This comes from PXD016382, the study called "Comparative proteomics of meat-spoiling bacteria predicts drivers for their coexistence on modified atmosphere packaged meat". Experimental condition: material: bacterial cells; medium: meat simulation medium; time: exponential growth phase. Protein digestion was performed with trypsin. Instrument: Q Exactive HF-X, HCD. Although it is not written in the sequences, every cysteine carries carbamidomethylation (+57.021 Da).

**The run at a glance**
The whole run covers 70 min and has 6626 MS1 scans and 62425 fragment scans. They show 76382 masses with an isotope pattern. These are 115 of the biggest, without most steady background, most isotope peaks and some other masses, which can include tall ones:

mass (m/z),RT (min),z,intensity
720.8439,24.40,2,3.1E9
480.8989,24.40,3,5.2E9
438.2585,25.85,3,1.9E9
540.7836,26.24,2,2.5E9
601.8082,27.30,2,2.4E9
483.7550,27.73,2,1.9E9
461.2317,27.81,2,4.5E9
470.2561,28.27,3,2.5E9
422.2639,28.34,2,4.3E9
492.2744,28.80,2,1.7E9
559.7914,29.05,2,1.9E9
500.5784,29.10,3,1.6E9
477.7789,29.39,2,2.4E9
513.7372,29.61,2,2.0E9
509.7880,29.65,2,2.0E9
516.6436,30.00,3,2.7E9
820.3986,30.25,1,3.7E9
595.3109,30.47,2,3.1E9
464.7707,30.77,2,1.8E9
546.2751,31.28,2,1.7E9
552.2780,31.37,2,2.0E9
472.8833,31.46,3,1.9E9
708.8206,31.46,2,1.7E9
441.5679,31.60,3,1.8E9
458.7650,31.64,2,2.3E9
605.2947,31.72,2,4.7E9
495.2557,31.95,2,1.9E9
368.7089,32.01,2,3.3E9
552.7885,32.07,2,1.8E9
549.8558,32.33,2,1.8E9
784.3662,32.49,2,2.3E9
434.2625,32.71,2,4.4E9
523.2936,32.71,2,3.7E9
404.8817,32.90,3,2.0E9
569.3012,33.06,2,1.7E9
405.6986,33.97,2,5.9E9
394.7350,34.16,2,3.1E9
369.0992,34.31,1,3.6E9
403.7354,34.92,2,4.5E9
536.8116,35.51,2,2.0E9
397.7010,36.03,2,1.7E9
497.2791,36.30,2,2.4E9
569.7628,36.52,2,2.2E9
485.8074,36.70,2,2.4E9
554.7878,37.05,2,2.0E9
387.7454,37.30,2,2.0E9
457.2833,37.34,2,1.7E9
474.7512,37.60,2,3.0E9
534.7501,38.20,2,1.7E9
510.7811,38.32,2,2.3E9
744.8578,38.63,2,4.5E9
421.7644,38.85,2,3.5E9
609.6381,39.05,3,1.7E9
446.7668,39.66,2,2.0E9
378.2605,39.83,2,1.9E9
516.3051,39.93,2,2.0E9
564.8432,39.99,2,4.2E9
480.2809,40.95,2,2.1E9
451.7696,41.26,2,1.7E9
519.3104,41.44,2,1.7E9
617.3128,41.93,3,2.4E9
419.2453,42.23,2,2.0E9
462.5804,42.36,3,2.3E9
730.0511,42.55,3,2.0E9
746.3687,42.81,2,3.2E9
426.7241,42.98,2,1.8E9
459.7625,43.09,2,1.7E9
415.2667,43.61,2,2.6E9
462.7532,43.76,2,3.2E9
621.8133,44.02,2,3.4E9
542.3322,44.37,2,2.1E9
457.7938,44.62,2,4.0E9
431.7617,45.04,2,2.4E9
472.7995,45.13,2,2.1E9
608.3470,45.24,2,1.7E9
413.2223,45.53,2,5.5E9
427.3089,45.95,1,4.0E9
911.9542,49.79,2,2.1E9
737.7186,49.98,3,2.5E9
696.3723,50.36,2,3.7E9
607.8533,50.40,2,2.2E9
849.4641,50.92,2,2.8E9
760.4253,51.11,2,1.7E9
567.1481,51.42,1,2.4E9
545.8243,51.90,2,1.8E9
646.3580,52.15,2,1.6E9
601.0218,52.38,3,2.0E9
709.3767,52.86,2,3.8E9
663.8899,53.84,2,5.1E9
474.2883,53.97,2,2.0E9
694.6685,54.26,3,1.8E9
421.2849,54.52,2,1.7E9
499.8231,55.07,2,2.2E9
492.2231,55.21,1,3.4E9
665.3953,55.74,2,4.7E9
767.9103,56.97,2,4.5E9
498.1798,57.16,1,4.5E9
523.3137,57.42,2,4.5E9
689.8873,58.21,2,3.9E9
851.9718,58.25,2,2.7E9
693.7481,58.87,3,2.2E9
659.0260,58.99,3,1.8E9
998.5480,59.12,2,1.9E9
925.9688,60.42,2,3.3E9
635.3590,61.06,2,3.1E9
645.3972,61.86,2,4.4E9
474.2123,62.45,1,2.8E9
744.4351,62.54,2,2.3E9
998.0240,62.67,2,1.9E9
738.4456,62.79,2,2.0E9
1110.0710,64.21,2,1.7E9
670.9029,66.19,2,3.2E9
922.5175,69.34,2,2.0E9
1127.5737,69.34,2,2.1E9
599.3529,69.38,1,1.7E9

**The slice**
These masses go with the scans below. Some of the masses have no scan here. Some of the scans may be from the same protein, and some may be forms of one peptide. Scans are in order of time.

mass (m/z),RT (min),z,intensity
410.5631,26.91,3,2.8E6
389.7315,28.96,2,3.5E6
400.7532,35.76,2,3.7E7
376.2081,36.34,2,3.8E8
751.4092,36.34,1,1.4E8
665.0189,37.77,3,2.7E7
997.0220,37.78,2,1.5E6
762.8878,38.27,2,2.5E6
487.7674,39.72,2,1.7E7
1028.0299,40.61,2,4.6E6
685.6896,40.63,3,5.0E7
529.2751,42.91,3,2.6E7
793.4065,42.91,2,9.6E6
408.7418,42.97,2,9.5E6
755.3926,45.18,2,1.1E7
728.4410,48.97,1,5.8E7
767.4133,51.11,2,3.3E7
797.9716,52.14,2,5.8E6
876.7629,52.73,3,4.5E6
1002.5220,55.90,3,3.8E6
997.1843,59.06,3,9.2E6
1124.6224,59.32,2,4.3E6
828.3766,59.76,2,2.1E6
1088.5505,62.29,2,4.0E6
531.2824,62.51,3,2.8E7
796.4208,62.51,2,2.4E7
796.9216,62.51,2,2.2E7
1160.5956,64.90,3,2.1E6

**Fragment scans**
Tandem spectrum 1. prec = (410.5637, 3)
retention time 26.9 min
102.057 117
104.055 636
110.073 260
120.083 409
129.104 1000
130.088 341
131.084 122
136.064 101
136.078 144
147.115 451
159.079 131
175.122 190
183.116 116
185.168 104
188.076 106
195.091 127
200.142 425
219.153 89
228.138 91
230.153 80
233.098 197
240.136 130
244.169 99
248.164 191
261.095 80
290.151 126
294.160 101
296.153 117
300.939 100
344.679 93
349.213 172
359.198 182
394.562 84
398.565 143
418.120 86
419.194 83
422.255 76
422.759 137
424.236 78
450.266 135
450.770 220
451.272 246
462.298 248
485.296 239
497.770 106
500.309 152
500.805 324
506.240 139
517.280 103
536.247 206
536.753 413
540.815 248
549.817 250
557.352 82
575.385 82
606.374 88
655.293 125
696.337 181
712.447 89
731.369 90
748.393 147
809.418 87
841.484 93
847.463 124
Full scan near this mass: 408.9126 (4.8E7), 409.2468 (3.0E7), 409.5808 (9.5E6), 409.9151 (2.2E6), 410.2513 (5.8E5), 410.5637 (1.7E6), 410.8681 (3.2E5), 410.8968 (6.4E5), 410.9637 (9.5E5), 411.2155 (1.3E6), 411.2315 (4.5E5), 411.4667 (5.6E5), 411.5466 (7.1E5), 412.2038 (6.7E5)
Interpreted peaks: 147.115 = y1, 248.164 = y2, 349.213 = y3, 462.298 = y4, 575.385 = y5, 712.447 = y6, 841.484 = y7, 485.296 = y8^2, 549.817 = y9^2, 261.095 = b2, 655.293 = b5, 129.104 = y1-H2O, 130.088 = y1-NH3, 230.153 = y2-H2O, 540.815 = y9-H2O^2, 233.098 = a2, 102.057 = immonium E, 104.055 = immonium M, 110.073 = immonium H
Candidate sequences:
  MEKEHILTTK (0.99)

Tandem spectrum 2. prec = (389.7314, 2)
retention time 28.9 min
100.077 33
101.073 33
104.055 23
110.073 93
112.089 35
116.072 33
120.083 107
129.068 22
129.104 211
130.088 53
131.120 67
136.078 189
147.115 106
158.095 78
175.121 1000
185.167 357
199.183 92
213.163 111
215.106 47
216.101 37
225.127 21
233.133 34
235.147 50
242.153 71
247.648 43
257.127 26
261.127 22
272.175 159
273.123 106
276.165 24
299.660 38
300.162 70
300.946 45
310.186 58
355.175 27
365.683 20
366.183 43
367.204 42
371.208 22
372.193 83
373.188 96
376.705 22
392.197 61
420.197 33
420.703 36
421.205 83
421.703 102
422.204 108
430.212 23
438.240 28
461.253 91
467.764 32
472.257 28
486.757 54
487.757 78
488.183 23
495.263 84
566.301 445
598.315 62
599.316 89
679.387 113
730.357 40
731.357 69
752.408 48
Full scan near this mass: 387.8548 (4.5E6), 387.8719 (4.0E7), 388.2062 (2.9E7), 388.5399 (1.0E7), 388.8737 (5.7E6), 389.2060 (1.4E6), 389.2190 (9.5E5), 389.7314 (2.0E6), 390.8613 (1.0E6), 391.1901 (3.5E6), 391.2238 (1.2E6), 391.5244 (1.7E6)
Interpreted peaks: 147.115 = y1, 367.204 = y3, 438.240 = y4, 495.263 = y5, 566.301 = y6, 679.387 = y7, 213.163 = b2, 129.104 = y1-H2O, 130.088 = y1-NH3, 185.167 = a2, 242.153 = int. LAG, 257.127 = int. AGAG, 136.078 = immonium Y
Candidate sequences:
  VLAGAGYK (0.99)

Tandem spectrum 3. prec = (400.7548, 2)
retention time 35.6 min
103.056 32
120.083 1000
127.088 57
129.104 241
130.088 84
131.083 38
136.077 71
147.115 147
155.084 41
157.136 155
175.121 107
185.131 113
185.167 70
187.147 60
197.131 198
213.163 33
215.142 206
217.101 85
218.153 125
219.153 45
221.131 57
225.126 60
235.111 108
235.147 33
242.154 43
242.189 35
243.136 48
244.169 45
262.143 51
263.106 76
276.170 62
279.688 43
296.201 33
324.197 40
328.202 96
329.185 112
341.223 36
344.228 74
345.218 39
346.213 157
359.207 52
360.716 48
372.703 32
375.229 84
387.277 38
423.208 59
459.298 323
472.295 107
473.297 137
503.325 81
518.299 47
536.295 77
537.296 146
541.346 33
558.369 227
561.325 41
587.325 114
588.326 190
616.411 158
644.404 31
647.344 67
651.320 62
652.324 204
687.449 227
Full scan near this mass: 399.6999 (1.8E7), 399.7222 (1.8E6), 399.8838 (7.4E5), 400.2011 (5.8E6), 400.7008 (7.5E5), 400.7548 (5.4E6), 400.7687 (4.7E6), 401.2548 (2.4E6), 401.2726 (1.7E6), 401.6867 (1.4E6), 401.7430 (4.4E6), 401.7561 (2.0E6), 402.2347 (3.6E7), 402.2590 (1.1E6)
Interpreted peaks: 147.115 = y1, 218.153 = y2, 346.213 = y3, 459.298 = y4, 558.369 = y5, 279.688 = y5^2, 243.136 = b2, 129.104 = y1-H2O, 130.088 = y1-NH3, 328.202 = y3-H2O, 329.185 = y3-NH3, 541.346 = y5-NH3, 225.126 = b2-H2O, 324.197 = b3-H2O, 215.142 = a2, 341.223 = int. VIQ
Candidate sequences:
  ELVIQAK (0.90)
Probably co-isolated: IAIKLDK, charge 2, m/z 400.77; its peaks: 185.131 = b2, 262.143 = y2, 375.229 = y3, 503.325 = y4, 616.411 = y5, 687.449 = y6

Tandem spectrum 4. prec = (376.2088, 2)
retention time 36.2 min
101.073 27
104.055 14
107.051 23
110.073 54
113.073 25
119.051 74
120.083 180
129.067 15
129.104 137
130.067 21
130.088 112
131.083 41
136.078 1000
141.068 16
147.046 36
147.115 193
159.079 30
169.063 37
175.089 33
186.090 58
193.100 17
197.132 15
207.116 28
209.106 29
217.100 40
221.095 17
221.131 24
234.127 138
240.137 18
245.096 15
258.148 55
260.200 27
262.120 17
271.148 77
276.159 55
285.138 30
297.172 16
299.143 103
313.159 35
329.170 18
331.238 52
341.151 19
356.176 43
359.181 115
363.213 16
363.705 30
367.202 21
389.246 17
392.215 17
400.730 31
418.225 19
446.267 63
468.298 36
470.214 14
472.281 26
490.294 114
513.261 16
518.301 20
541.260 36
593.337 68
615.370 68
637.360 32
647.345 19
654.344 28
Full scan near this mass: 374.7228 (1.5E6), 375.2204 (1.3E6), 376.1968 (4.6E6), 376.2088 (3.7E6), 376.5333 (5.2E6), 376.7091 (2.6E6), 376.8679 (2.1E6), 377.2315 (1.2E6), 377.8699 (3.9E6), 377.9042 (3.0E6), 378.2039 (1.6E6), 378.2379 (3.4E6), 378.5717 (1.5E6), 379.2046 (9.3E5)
Interpreted peaks: 147.115 = y1, 276.159 = y2, 389.246 = y3, 446.267 = y4, 593.337 = y5, 297.172 = y5^2, 159.079 = b2, 129.104 = y1-H2O, 130.088 = y1-NH3, 258.148 = y2-H2O, 141.068 = b2-H2O, 131.083 = a2, 367.202 = parent-H2O^2, 120.083 = immonium F
Candidate sequences:
  GTFGLEK (0.90)

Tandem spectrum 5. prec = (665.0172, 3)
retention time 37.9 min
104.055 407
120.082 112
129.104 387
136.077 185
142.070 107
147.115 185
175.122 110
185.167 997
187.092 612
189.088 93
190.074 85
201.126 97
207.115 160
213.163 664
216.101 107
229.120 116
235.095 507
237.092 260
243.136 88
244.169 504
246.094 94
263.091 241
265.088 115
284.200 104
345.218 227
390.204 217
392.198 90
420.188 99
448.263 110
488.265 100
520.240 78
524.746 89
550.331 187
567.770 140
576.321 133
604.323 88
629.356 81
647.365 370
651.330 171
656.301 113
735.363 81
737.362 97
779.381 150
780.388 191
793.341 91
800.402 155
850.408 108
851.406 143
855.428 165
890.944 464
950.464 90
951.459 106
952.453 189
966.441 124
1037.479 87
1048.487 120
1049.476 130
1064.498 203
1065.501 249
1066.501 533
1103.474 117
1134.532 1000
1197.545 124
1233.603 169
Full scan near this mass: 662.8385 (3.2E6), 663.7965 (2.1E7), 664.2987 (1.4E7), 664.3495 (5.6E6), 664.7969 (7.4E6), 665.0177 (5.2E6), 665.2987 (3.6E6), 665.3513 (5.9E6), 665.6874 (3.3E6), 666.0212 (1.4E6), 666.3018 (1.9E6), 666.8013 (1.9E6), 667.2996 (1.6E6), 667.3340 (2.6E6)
Interpreted peaks: 175.122 = y1, 488.265 = y4, 651.330 = y5, 966.441 = y8, 1037.479 = y9, 1134.532 = y10, 567.770 = y10^2, 1233.603 = y11, 855.428 = y16^2, 890.944 = y17^2, 213.163 = b2, 284.200 = b3, 185.167 = a2, 448.263 = int. GYKV, 136.077 = immonium Y
Candidate sequences:
  VLAGAGYKVPAGEEYQNAR (0.99)

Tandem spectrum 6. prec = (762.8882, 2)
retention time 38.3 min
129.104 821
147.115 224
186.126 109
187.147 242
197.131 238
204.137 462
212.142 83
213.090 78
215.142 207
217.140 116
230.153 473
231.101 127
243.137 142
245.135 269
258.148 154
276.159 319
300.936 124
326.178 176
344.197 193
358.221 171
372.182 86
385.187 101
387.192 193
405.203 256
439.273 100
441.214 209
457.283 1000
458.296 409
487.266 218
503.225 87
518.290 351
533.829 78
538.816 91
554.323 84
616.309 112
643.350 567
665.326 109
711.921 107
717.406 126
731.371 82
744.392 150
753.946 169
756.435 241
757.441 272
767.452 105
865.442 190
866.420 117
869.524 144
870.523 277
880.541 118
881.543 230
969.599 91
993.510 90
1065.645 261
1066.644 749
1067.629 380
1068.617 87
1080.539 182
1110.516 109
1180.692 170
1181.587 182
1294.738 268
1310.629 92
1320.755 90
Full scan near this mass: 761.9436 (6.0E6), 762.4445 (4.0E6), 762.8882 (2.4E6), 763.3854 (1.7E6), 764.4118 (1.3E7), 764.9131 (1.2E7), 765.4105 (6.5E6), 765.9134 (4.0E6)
Interpreted peaks: 147.115 = y1, 518.290 = y4, 665.326 = y5, 865.442 = y7, 993.510 = y8, 1080.539 = y9, 1181.587 = y10, 1310.629 = y11, 215.142 = b2, 129.104 = y1-H2O, 197.131 = b2-H2O, 326.178 = b3-H2O, 187.147 = a2
Candidate sequences:
  ITETSQTVM[Oxidation]EELK (0.95)
  ITETSQTVM[Oxidation]ELEK (0.05)
These differ by one swap of neighbours.
Probably co-isolated: TKNNPVLIGEPGVGK, charge 2, m/z 761.95; its peaks: 204.137 = y2, 230.153 = b2, 344.197 = b3, 457.283 = y5, 643.350 = y7, 756.435 = y8, 767.452 = b7, 869.524 = y9, 880.541 = b8, 1065.645 = y11

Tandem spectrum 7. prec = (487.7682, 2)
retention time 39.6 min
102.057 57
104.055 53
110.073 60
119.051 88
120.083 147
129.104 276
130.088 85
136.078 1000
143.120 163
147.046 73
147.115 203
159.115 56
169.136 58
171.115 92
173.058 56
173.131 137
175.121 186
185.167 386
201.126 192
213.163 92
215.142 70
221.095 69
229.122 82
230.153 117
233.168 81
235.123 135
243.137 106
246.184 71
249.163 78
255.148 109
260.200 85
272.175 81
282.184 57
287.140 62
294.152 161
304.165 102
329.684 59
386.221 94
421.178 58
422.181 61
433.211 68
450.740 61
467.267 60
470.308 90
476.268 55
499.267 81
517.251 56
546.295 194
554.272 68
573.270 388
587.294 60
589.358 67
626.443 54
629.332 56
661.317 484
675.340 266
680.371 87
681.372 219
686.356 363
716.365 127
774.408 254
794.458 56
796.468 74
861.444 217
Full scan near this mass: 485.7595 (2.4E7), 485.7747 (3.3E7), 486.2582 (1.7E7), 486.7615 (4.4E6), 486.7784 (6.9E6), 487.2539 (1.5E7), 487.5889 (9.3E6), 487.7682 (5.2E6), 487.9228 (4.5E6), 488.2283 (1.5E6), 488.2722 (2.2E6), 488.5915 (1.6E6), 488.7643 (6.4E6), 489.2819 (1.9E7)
Interpreted peaks: 175.121 = y1, 304.165 = y2, 433.211 = y3, 546.295 = y4, 675.340 = y5, 774.408 = y6, 861.444 = y7, 201.126 = b2, 287.140 = y2-NH3, 282.184 = b3-H2O, 173.131 = a2, 102.057 = immonium E
Candidate sequences:
  LSVEIEER (0.99)
Probably co-isolated: VSRDDLISGMNPR, charge 3, m/z 487.26; its peaks: 272.175 = y2, 386.221 = y3, 573.270 = b5, 661.317 = y6, 686.356 = b6

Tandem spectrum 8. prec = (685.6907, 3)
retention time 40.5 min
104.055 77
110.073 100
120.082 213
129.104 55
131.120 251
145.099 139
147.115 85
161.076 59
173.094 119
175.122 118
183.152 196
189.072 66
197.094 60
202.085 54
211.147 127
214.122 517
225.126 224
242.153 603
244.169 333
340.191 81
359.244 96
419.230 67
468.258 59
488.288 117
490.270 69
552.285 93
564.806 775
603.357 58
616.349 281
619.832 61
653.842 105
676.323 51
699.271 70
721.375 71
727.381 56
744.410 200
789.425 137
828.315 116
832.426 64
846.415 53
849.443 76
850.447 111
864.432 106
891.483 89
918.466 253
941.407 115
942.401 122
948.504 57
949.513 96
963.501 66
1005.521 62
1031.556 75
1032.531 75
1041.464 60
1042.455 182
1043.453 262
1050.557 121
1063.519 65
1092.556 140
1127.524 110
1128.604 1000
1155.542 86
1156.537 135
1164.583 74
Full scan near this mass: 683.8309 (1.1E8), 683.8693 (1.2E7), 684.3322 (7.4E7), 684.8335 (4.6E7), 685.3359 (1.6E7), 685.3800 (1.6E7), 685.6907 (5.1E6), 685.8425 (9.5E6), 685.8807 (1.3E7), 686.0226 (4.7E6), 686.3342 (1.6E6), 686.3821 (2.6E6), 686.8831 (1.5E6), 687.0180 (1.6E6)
Interpreted peaks: 175.122 = y1, 359.244 = y3, 488.288 = y4, 616.349 = y5, 744.410 = y6, 891.483 = y7, 1005.521 = y8, 1092.556 = y9, 173.094 = b2, 552.285 = b5, 864.432 = b8, 963.501 = b9, 1164.583 = b11, 727.381 = y6-NH3, 846.415 = b8-H2O, 1032.531 = b10-H2O, 145.099 = a2, 110.073 = immonium H, 120.082 = immonium F
Candidate sequences:
  TALEHPNTVSNFQQEAIR (0.99)

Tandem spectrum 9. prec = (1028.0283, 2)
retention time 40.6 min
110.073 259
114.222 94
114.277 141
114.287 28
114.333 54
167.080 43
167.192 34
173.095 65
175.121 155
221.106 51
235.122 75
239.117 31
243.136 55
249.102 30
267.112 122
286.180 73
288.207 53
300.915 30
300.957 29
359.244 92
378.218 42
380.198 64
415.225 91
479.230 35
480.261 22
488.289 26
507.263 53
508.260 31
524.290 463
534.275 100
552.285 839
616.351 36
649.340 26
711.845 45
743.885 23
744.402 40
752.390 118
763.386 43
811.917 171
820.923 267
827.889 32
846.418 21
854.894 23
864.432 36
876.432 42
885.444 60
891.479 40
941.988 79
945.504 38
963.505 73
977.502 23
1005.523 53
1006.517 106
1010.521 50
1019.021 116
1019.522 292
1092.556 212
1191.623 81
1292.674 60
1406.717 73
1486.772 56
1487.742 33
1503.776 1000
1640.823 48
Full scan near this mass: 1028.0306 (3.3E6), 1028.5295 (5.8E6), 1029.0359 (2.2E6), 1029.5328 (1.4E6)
Same neutral mass as scan 8, at another charge and at about the same time. Shared peaks include that scan's y1, y3, y4, y5, y6, y7, y8 and y9.
Interpreted peaks: 175.121 = y1, 288.207 = y2, 359.244 = y3, 488.289 = y4, 616.351 = y5, 744.402 = y6, 891.479 = y7, 1005.523 = y8, 1092.556 = y9, 1191.623 = y10, 1292.674 = y11, 1406.717 = y12, 1503.776 = y13, 752.390 = y13^2, 1640.823 = y14, 820.923 = y14^2, 885.444 = y15^2, 941.988 = y16^2, 977.502 = y17^2, 173.095 = b2, 286.180 = b3, 415.225 = b4, 552.285 = b5, 649.340 = b6, 763.386 = b7, 864.432 = b8, 963.505 = b9, 811.917 = y14-H2O^2, 876.432 = y15-H2O^2, 534.275 = b5-H2O, 846.418 = b8-H2O, 711.845 = b13-NH3^2, 524.290 = a5, 1019.021 = parent-H2O^2, 1019.522 = parent-NH3^2, 235.122 = int. HP, 239.117 = int. EH-CO, 243.136 = int. LE, 249.102 = int. EH-H2O, 267.112 = int. EH, 380.198 = int. LEH, 110.073 = immonium H
Candidate sequences:
  TALEHPNTVSNFQQEAIR (0.99)

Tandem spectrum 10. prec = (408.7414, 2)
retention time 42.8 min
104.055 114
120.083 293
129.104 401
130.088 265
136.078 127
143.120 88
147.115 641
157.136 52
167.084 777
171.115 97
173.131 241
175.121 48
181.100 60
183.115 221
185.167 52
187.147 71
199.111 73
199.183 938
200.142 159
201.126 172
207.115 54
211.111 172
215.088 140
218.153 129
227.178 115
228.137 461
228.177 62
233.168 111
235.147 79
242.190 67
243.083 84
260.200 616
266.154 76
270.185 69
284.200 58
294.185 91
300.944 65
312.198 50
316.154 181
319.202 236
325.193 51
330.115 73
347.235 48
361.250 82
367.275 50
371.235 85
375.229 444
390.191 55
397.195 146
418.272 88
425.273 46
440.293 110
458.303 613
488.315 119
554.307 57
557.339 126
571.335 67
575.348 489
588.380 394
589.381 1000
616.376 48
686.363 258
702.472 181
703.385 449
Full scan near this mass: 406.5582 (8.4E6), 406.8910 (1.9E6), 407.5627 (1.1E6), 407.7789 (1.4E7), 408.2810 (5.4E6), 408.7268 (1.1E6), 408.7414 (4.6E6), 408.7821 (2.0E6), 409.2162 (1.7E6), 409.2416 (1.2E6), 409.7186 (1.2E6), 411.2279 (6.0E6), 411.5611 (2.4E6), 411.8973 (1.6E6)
Interpreted peaks: 147.115 = y1, 260.200 = y2, 361.250 = y3, 458.303 = y4, 703.385 = y6, 228.137 = b2, 129.104 = y1-H2O, 130.088 = y1-NH3, 242.190 = y2-H2O, 440.293 = y4-H2O, 571.335 = y5-H2O, 686.363 = y6-NH3, 211.111 = b2-NH3, 200.142 = a2, 294.185 = int. PTI-H2O, 312.198 = int. PTI, 104.055 = immonium M
Candidate sequences:
  LNMPTIK (0.95)

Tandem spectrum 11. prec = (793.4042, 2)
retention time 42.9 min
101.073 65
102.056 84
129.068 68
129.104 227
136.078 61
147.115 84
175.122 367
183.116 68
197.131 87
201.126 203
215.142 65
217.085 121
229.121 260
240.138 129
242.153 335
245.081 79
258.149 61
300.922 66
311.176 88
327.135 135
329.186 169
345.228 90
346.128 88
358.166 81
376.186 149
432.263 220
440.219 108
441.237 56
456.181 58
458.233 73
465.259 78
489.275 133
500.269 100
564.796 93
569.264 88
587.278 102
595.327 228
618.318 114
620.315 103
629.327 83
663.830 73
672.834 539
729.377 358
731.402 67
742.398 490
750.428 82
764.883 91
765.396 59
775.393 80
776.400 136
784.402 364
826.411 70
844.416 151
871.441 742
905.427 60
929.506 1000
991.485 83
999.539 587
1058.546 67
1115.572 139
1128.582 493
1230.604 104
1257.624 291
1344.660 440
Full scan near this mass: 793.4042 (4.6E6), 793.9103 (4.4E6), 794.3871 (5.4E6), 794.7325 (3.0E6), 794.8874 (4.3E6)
Interpreted peaks: 175.122 = y1, 345.228 = y3, 432.263 = y4, 595.327 = y5, 742.398 = y6, 871.441 = y7, 999.539 = y8, 500.269 = y8^2, 1128.582 = y9, 564.796 = y9^2, 1257.624 = y10, 1344.660 = y11, 672.834 = y11^2, 729.377 = y12^2, 129.068 = b2, 242.153 = b3, 329.186 = b4, 458.233 = b5, 587.278 = b6, 844.416 = b8, 991.485 = b9, 620.315 = y10-H2O^2, 663.830 = y11-H2O^2, 311.176 = b4-H2O, 440.219 = b5-H2O, 569.264 = b6-H2O, 826.411 = b8-H2O, 101.073 = a2, 784.402 = parent-H2O^2, 183.116 = int. LS-H2O, 201.126 = int. LS, 217.085 = int. SE, 240.138 = int. EK-H2O, 258.149 = int. EK, 346.128 = int. SEE, 102.056 = immonium E, 136.078 = immonium Y
Candidate sequences:
  GALSEEKEFYSAVR (0.99)

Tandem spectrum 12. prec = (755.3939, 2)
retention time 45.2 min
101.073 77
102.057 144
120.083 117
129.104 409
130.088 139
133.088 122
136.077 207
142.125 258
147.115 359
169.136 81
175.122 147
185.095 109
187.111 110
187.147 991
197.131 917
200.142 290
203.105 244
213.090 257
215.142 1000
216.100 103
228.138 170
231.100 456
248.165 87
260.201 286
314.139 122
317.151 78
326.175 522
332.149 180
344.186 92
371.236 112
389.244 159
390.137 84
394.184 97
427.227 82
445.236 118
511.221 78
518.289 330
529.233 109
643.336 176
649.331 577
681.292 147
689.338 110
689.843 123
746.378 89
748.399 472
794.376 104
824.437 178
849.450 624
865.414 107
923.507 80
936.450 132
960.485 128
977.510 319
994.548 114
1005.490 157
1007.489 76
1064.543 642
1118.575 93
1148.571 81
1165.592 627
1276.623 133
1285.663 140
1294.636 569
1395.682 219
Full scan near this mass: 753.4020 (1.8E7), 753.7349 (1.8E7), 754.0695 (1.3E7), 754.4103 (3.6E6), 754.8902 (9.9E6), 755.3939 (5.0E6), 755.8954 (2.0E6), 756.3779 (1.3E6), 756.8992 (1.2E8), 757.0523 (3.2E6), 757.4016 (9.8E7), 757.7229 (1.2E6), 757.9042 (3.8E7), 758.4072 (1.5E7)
Interpreted peaks: 147.115 = y1, 260.201 = y2, 389.244 = y3, 518.289 = y4, 649.331 = y5, 748.399 = y6, 849.450 = y7, 977.510 = y8, 1064.543 = y9, 1165.592 = y10, 1294.636 = y11, 1395.682 = y12, 215.142 = b2, 344.186 = b3, 445.236 = b4, 129.104 = y1-H2O, 130.088 = y1-NH3, 371.236 = y3-H2O, 960.485 = y8-NH3, 1148.571 = y10-NH3, 1276.623 = y11-H2O, 689.338 = y12-H2O^2, 197.131 = b2-H2O, 326.175 = b3-H2O, 427.227 = b4-H2O, 187.147 = a2, 746.378 = parent-NH3^2, 203.105 = int. TE-CO, 213.090 = int. TE-H2O, 216.100 = int. SQ, 231.100 = int. TE, 314.139 = int. TET-H2O, 317.151 = int. TSQ, 332.149 = int. TET, 390.137 = int. MEE, 101.073 = immonium Q, 102.057 = immonium E, 689.843 = y12-H2O^2 isotope
Candidate sequences:
  ITETSQTVMEELK via the M+1 peak (0.99)

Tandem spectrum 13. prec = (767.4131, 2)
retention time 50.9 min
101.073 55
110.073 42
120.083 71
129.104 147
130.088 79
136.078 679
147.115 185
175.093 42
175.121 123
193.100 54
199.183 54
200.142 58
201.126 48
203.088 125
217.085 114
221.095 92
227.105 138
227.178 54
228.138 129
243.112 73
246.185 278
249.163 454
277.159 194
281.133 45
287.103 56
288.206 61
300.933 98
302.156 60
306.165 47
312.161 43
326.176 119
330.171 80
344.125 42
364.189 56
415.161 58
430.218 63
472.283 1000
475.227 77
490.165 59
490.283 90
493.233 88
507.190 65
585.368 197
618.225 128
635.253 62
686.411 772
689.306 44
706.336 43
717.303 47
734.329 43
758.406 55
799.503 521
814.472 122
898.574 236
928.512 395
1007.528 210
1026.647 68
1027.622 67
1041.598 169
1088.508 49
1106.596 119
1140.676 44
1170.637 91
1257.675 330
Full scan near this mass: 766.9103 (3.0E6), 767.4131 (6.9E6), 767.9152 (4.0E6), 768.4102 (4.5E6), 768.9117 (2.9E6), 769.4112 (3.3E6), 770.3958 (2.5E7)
Interpreted peaks: nothing assigned
Candidate sequences: no peptide assigned

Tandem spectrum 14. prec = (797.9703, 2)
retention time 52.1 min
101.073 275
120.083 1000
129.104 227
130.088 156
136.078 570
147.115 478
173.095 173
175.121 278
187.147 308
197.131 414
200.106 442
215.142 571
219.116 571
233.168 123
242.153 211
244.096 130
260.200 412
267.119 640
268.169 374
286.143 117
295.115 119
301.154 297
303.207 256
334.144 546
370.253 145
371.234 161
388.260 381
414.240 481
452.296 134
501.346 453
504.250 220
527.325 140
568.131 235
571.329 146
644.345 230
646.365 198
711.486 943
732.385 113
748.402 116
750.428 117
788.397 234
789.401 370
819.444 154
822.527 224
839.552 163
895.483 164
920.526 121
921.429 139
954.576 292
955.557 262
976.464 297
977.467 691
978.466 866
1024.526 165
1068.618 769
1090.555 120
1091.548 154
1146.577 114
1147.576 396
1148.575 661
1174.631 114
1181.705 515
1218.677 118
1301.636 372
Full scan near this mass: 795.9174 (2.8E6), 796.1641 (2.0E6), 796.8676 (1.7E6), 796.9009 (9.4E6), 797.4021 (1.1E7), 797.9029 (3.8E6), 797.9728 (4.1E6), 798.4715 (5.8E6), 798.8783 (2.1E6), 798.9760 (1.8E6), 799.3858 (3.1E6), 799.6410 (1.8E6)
Interpreted peaks: 147.115 = y1, 260.200 = y2, 388.260 = y3, 501.346 = y4, 711.486 = y6, 839.552 = y7, 954.576 = y8, 1068.618 = y9, 1181.705 = y10, 215.142 = b2, 414.240 = b4, 527.325 = b5, 129.104 = y1-H2O, 130.088 = y1-NH3, 370.253 = y3-H2O, 371.234 = y3-NH3, 197.131 = b2-H2O, 268.169 = b3-H2O, 187.147 = a2, 301.154 = int. TAQ, 101.073 = immonium Q
Candidate sequences:
  LTAQLNDQPILQIK (0.99)
Probably co-isolated: ADFIGIGMGSPGTVDR, charge 2, m/z 796.90; its peaks: 175.121 = y1, 334.144 = b3, 504.250 = b5, 644.345 = y6, 788.397 = y8, 976.464 = y10, 1146.577 = y12

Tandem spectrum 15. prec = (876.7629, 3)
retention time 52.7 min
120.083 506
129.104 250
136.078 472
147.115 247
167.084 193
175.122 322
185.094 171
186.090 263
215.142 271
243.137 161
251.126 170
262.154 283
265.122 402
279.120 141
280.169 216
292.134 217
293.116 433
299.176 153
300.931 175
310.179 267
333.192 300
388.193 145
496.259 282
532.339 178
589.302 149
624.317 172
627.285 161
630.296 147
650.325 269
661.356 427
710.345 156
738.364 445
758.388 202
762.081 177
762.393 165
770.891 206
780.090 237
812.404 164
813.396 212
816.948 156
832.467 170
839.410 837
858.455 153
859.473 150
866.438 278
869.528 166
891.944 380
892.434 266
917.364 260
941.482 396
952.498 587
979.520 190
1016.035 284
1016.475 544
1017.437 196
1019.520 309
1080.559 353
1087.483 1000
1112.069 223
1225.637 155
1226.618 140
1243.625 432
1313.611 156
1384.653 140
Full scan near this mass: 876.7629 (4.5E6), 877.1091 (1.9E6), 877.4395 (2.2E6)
Interpreted peaks: 175.122 = y1, 262.154 = y2, 333.192 = y3, 496.259 = y4, 624.317 = y5, 738.364 = y6, 839.410 = y7, 952.498 = y8, 1080.559 = y9, 1243.625 = y10, 1087.483 = b10, 1384.653 = b13, 762.393 = y13-NH3^2, 627.285 = b12-H2O^2, 589.302 = int. PSIYQ, 120.083 = immonium F, 136.078 = immonium Y
Candidate sequences:
  FTDHTADEVAPSIYQLTNQYASR via the M+1 peak (0.99)

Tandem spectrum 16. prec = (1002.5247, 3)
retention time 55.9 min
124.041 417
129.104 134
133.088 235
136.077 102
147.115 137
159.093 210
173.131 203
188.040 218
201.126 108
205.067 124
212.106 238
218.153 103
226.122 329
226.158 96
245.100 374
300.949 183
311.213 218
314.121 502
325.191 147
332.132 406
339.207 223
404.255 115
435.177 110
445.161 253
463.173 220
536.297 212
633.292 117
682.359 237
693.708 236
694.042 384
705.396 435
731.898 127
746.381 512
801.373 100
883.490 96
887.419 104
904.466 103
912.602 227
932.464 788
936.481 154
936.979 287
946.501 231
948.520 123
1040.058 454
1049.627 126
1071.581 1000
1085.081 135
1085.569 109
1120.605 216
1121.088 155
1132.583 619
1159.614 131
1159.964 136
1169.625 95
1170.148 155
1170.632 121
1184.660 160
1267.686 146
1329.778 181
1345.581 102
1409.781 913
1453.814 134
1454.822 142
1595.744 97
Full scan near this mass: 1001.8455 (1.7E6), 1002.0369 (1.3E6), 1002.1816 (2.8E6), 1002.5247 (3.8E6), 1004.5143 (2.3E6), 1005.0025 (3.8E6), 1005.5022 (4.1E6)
Interpreted peaks: 147.115 = y1, 218.153 = y2, 404.255 = y4, 1071.581 = y10, 536.297 = y10^2, 1184.660 = y11, 1409.781 = y14, 705.396 = y14^2, 936.481 = y18^2, 201.126 = b2, 946.501 = b8, 1132.583 = b9, 129.104 = y1-H2O, 173.131 = a2, 226.122 = int. PGA, 314.121 = int. SM[Oxidation]P-H2O, 332.132 = int. SM[Oxidation]P, 339.207 = int. PGAL, 463.173 = int. PMSM[Oxidation], 633.292 = int. PKDEY, 746.381 = int. PKDEYI, 136.077 = immonium Y, 159.093 = immonium W, 936.979 = y18^2 isotope
Candidate sequences:
  SLPKDEYIWPMSM[Oxidation]PGALPEEAQISVAK via the M+2 peak (0.50)
  SLPKDEYIWPM[Oxidation]SMPGALPEEAQISVAK via the M+2 peak (0.40)
The doubt is over which residue is modified.

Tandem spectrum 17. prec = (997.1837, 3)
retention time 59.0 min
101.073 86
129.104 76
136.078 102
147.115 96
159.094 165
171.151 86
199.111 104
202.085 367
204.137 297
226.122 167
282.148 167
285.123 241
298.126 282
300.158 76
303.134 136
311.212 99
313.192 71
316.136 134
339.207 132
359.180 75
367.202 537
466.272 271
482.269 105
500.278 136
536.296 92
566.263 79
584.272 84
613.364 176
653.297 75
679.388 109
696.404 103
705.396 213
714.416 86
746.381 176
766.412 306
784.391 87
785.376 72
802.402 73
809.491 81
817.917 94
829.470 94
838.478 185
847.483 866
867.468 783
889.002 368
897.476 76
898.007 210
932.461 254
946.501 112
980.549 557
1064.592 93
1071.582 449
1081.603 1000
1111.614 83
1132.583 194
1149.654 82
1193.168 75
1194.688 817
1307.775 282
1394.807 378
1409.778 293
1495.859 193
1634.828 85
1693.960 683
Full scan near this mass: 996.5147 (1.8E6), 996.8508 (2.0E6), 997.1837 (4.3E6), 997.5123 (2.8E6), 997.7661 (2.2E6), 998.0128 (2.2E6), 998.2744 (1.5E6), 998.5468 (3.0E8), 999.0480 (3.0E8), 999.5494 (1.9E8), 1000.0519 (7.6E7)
Interpreted peaks: 147.115 = y1, 1071.582 = y10, 536.296 = y10^2, 1409.778 = y14, 705.396 = y14^2, 946.501 = b8, 1132.583 = b9, 129.104 = y1-H2O, 101.073 = immonium Q, 136.078 = immonium Y, 159.094 = immonium W
Candidate sequences:
  SLPKDEYIWPMSMPGALPEEAQISVAK via the M+2 peak (0.60)
  another sequence or form (0.40)

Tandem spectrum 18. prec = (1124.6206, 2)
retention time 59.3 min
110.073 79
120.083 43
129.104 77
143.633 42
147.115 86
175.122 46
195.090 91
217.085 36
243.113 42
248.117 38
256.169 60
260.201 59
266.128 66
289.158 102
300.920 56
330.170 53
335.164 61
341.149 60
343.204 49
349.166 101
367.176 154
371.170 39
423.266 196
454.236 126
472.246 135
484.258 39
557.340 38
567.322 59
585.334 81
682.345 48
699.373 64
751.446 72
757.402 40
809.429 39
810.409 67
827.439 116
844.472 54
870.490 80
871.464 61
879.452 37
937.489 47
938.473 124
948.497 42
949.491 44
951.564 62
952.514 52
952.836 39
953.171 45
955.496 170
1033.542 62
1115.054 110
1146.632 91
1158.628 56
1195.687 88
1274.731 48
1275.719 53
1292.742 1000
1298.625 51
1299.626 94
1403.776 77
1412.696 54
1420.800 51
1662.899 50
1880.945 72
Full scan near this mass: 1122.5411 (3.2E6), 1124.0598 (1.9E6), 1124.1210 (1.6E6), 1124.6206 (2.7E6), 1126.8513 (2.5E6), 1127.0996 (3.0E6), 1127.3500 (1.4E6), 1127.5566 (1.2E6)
Interpreted peaks: 147.115 = y1, 260.201 = y2, 423.266 = y3, 751.446 = y6, 951.564 = y8, 1195.687 = y10, 1292.742 = y11, 1420.800 = y12, 1662.899 = y14, 256.169 = b3, 343.204 = b4, 472.246 = b5, 585.334 = b6, 699.373 = b7, 827.439 = b8, 955.496 = b9, 129.104 = y1-H2O, 1274.731 = y11-H2O, 1275.719 = y11-NH3, 1403.776 = y12-NH3, 454.236 = b5-H2O, 567.322 = b6-H2O, 682.345 = b7-NH3, 809.429 = b8-H2O, 810.409 = b8-NH3, 937.489 = b9-H2O, 938.473 = b9-NH3, 557.340 = a6, 217.085 = int. SE, 243.113 = int. NQ, 330.170 = int. LSE, 371.170 = int. NQQ, 484.258 = int. LNQQ, 120.083 = immonium F
Candidate sequences:
  AALSELNQQPPFSLNTIYIK via the M+1 peak (0.99)

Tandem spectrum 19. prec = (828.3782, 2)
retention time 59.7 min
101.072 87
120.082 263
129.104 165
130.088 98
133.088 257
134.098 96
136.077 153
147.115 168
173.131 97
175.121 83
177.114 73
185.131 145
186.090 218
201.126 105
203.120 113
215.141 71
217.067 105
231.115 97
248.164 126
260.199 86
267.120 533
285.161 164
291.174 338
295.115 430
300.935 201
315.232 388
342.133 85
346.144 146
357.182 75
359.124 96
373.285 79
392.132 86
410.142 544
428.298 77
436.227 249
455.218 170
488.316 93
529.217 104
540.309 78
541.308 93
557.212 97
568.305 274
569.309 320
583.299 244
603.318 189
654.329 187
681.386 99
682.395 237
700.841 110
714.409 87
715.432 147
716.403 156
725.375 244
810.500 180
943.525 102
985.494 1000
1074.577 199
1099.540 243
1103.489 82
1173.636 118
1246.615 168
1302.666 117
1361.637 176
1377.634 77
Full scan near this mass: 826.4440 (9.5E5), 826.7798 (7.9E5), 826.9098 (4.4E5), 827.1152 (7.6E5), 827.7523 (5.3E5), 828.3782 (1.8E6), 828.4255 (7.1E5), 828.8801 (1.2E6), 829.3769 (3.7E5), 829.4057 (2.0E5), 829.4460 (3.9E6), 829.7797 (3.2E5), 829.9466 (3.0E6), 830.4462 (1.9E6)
Interpreted peaks: 147.115 = y1, 248.164 = y2, 436.227 = y4, 583.299 = y5, 654.329 = y6, 725.375 = y7, 985.494 = y9, 1099.540 = y10, 1246.615 = y11, 1361.637 = y12, 295.115 = b2, 410.142 = b3, 557.212 = b4, 129.104 = y1-H2O, 130.088 = y1-NH3, 231.115 = b2-CH4SO, 346.144 = b3-CH4SO, 392.132 = b3-H2O, 267.120 = a2, 529.217 = a4, 120.082 = immonium F, 136.077 = immonium Y
Candidate sequences:
  M[Oxidation]FDFNPYAAFGMTK (0.99)

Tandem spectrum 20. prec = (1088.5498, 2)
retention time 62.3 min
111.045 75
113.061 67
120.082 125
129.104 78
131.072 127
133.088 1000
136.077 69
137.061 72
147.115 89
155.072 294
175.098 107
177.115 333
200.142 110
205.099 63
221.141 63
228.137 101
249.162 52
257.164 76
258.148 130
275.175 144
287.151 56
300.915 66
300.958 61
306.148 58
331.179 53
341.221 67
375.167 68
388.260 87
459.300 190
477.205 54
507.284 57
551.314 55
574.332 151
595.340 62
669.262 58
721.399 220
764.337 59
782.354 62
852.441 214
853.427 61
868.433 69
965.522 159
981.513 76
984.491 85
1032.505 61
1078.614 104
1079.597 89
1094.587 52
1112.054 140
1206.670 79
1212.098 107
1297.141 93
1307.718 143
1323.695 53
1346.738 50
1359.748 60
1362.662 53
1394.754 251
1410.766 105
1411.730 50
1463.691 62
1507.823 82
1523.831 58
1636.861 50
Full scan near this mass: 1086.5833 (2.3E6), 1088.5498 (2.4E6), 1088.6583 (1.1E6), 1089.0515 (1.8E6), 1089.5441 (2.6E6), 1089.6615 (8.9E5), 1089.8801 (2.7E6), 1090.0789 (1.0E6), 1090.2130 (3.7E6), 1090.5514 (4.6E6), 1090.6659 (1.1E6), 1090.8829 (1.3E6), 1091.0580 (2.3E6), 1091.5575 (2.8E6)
Interpreted peaks: 147.115 = y1, 275.175 = y2, 388.260 = y3, 459.300 = y4, 574.332 = y5, 721.399 = y6, 852.441 = y7, 965.522 = y8, 1078.614 = y9, 1206.670 = y10, 1307.718 = y11, 1394.754 = y12, 1507.823 = y13, 1636.861 = y14, 205.099 = b2, 306.148 = b3, 669.262 = b6, 782.354 = b7, 129.104 = y1-H2O, 257.164 = y2-H2O, 258.148 = y2-NH3, 375.167 = b4-H2O, 764.337 = b7-H2O, 477.205 = int. SM[Oxidation]EL, 120.082 = immonium F
Candidate sequences:
  GFTSM[Oxidation]ELSTQLLMFDAIQK (0.99)

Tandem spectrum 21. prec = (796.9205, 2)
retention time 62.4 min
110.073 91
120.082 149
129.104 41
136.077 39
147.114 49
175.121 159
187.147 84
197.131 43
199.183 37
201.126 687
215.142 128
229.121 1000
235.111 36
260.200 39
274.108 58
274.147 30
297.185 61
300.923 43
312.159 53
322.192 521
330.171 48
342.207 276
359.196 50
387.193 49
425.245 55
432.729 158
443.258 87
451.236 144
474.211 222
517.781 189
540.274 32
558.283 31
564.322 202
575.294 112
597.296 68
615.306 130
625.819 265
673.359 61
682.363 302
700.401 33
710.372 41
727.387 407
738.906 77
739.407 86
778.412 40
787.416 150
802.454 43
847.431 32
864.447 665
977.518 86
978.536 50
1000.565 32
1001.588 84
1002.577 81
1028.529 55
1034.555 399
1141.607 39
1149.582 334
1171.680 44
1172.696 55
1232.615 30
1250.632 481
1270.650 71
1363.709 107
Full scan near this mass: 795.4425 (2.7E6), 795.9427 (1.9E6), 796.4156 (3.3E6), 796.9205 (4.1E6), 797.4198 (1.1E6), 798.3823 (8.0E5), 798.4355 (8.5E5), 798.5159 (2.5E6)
Interpreted peaks: 175.121 = y1, 322.192 = y2, 451.236 = y3, 564.322 = y4, 727.387 = y5, 864.447 = y6, 432.729 = y6^2, 1034.555 = y8, 517.781 = y8^2, 1149.582 = y9, 575.294 = y9^2, 1250.632 = y10, 625.819 = y10^2, 1363.709 = y11, 682.363 = y11^2, 738.906 = y12^2, 229.121 = b2, 342.207 = b3, 443.258 = b4, 558.283 = b5, 615.306 = b6, 1141.607 = b10, 1270.650 = b11, 1232.615 = y10-H2O, 673.359 = y11-H2O^2, 425.245 = b4-H2O, 540.274 = b5-H2O, 597.296 = b6-H2O, 201.126 = a2, 787.416 = parent-H2O^2, 187.147 = int. LT-CO, 197.131 = int. LT-H2O, 215.142 = int. LT, 274.108 = int. TDG, 312.159 = int. LTD-H2O, 330.171 = int. LTD, 387.193 = int. LTDG, 110.073 = immonium H, 120.082 = immonium F, 136.077 = immonium Y, 739.407 = y12^2 isotope
Candidate sequences:
  DLLTDGIHYLEFR via the M+1 peak (0.99)

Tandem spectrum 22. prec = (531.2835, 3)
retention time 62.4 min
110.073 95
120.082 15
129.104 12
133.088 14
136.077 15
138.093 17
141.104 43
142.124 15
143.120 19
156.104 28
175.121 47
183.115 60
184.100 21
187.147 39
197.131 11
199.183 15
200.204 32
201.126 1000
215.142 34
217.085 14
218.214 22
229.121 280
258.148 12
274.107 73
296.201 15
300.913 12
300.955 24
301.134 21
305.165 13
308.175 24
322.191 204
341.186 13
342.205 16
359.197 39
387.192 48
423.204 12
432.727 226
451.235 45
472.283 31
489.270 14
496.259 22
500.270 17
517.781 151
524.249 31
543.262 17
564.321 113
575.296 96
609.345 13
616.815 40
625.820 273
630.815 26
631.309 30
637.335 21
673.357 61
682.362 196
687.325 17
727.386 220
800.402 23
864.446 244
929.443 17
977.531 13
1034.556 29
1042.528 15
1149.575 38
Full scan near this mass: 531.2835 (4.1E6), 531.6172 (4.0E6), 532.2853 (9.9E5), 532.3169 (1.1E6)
Interpreted peaks: 175.121 = y1, 322.191 = y2, 451.235 = y3, 564.321 = y4, 727.386 = y5, 864.446 = y6, 432.727 = y6^2, 977.531 = y7, 489.270 = y7^2, 1034.556 = y8, 517.781 = y8^2, 1149.575 = y9, 575.296 = y9^2, 625.820 = y10^2, 682.362 = y11^2, 229.121 = b2, 342.205 = b3, 305.165 = y2-NH3, 616.815 = y10-H2O^2, 673.357 = y11-H2O^2, 201.126 = a2, 187.147 = int. LT-CO, 197.131 = int. LT-H2O, 215.142 = int. LT, 217.085 = int. TD, 274.107 = int. TDG, 301.134 = int. HY, 308.175 = int. GIH, 387.192 = int. LTDG, 423.204 = int. DGIH, 543.262 = int. HYLE, 110.073 = immonium H, 120.082 = immonium F, 136.077 = immonium Y
Candidate sequences:
  DLLTDGIHYLEFR (0.99)

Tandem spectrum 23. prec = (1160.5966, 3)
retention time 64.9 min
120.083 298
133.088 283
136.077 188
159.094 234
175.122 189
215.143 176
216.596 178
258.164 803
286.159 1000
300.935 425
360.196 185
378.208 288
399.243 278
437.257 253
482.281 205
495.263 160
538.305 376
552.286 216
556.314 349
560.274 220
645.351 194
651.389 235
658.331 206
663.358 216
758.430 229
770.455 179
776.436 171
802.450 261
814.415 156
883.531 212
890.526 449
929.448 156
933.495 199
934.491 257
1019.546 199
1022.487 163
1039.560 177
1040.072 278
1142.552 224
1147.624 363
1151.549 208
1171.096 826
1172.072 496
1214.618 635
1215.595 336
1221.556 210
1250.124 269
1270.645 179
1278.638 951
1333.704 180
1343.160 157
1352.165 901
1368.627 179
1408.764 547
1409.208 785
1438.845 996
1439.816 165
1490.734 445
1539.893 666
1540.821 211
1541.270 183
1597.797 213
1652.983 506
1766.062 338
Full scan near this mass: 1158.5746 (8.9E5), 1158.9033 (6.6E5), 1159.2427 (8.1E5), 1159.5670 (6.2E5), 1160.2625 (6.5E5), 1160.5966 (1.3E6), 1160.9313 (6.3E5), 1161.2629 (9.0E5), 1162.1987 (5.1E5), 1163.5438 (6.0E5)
Interpreted peaks: 175.122 = y1, 437.257 = y3, 552.286 = y4, 890.526 = y7, 1019.546 = y8, 1147.624 = y9, 1333.704 = y11, 1022.487 = y17^2, 1171.096 = y20^2, 1214.618 = y21^2, 1250.124 = y22^2, 1278.638 = y23^2, 1352.165 = y24^2, 286.159 = b2, 399.243 = b3, 663.358 = b5, 776.436 = b6, 658.331 = y11-H2O^2, 1343.160 = y24-H2O^2, 482.281 = b4-H2O, 645.351 = b5-H2O, 758.430 = b6-H2O, 258.164 = a2, 215.143 = int. LT, 360.196 = int. LTY-H2O, 378.208 = int. LTY, 120.083 = immonium F, 136.077 = immonium Y, 159.094 = immonium W
Candidate sequences:
  WVLTYLFGASPTVASNFYQADQEPLKDYVR via the M+1 peak (0.90)

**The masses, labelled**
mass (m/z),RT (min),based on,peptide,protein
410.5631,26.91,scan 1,MEKEHILTTK,Uncharacterized protein (A0AAW9JQF5)
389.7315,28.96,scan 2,VLAGAGYK,gshAB
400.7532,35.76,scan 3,ELVIQAK,gshAB
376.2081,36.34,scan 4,GTFGLEK,gshAB
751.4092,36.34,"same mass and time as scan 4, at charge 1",GTFGLEK,gshAB
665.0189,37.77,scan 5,VLAGAGYKVPAGEEYQNAR,gshAB
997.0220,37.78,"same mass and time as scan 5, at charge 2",VLAGAGYKVPAGEEYQNAR,gshAB
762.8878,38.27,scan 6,ITETSQTVM[Oxidation]EELK,ABC transporter permease (A0AAW9K5H2)
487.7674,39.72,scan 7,LSVEIEER,ABC transporter permease (A0AAW9K5H2)
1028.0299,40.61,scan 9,TALEHPNTVSNFQQEAIR,gshAB
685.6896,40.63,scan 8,TALEHPNTVSNFQQEAIR,gshAB
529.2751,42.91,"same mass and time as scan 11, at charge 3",GALSEEKEFYSAVR,gshAB
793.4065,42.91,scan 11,GALSEEKEFYSAVR,gshAB
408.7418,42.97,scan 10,LNMPTIK,ABC transporter permease (A0AAW9K5H2)
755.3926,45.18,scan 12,ITETSQTVMEELK via the M+1 peak,ABC transporter permease (A0AAW9K5H2)
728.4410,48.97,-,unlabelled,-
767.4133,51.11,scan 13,unlabelled,-
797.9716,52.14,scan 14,LTAQLNDQPILQIK,Uncharacterized protein (A0AAW9JQF5)
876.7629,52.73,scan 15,FTDHTADEVAPSIYQLTNQYASR via the M+1 peak,Uncharacterized protein (A0AAW9JQF5)
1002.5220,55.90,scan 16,SLPKDEYIWPMSM[Oxidation]PGALPEEAQISVAK via the M+2 peak (site uncertain),gshAB
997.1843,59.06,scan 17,SLPKDEYIWPMSMPGALPEEAQISVAK via the M+2 peak (uncertain),"gshAB, if the peptide is right"
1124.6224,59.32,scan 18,AALSELNQQPPFSLNTIYIK via the M+1 peak,Uncharacterized protein (A0AAW9JQF5)
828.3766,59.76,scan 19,M[Oxidation]FDFNPYAAFGMTK,gshAB
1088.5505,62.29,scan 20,GFTSM[Oxidation]ELSTQLLMFDAIQK,gshAB
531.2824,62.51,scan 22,DLLTDGIHYLEFR,gshAB
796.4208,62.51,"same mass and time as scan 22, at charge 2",DLLTDGIHYLEFR,gshAB
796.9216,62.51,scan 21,DLLTDGIHYLEFR via the M+1 peak,gshAB
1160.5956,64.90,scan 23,WVLTYLFGASPTVASNFYQADQEPLKDYVR via the M+1 peak,gshAB

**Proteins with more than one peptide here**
- Scans 1, 14, 15 and 18: 4 peptides of Uncharacterized protein (RAK27_02675, A0AAW9JQF5). These scans cover residues 4-13, 156-178, 272-291 and 297-310 of its 347 residues.
- Scans 2, 3, 4, 5, 8, 9, 11, 16, 19, 20, 21, 22 and 23: 11 peptides of Glutathione biosynthesis bifunctional protein GshAB (gshAB, A0AAW9KDN7). These scans cover residues 20-26, 91-117, 188-217, 253-266, 275-301, 336-353, 373-379, 427-445 and 496-514 of its 758 residues. Scan 17 may belong here too.
- Scans 6, 7, 10 and 12: 3 peptides of ABC transporter permease (RAK27_02770, A0AAW9K5H2). These scans cover residues 177-184, 192-204 and 230-236 of its 252 residues.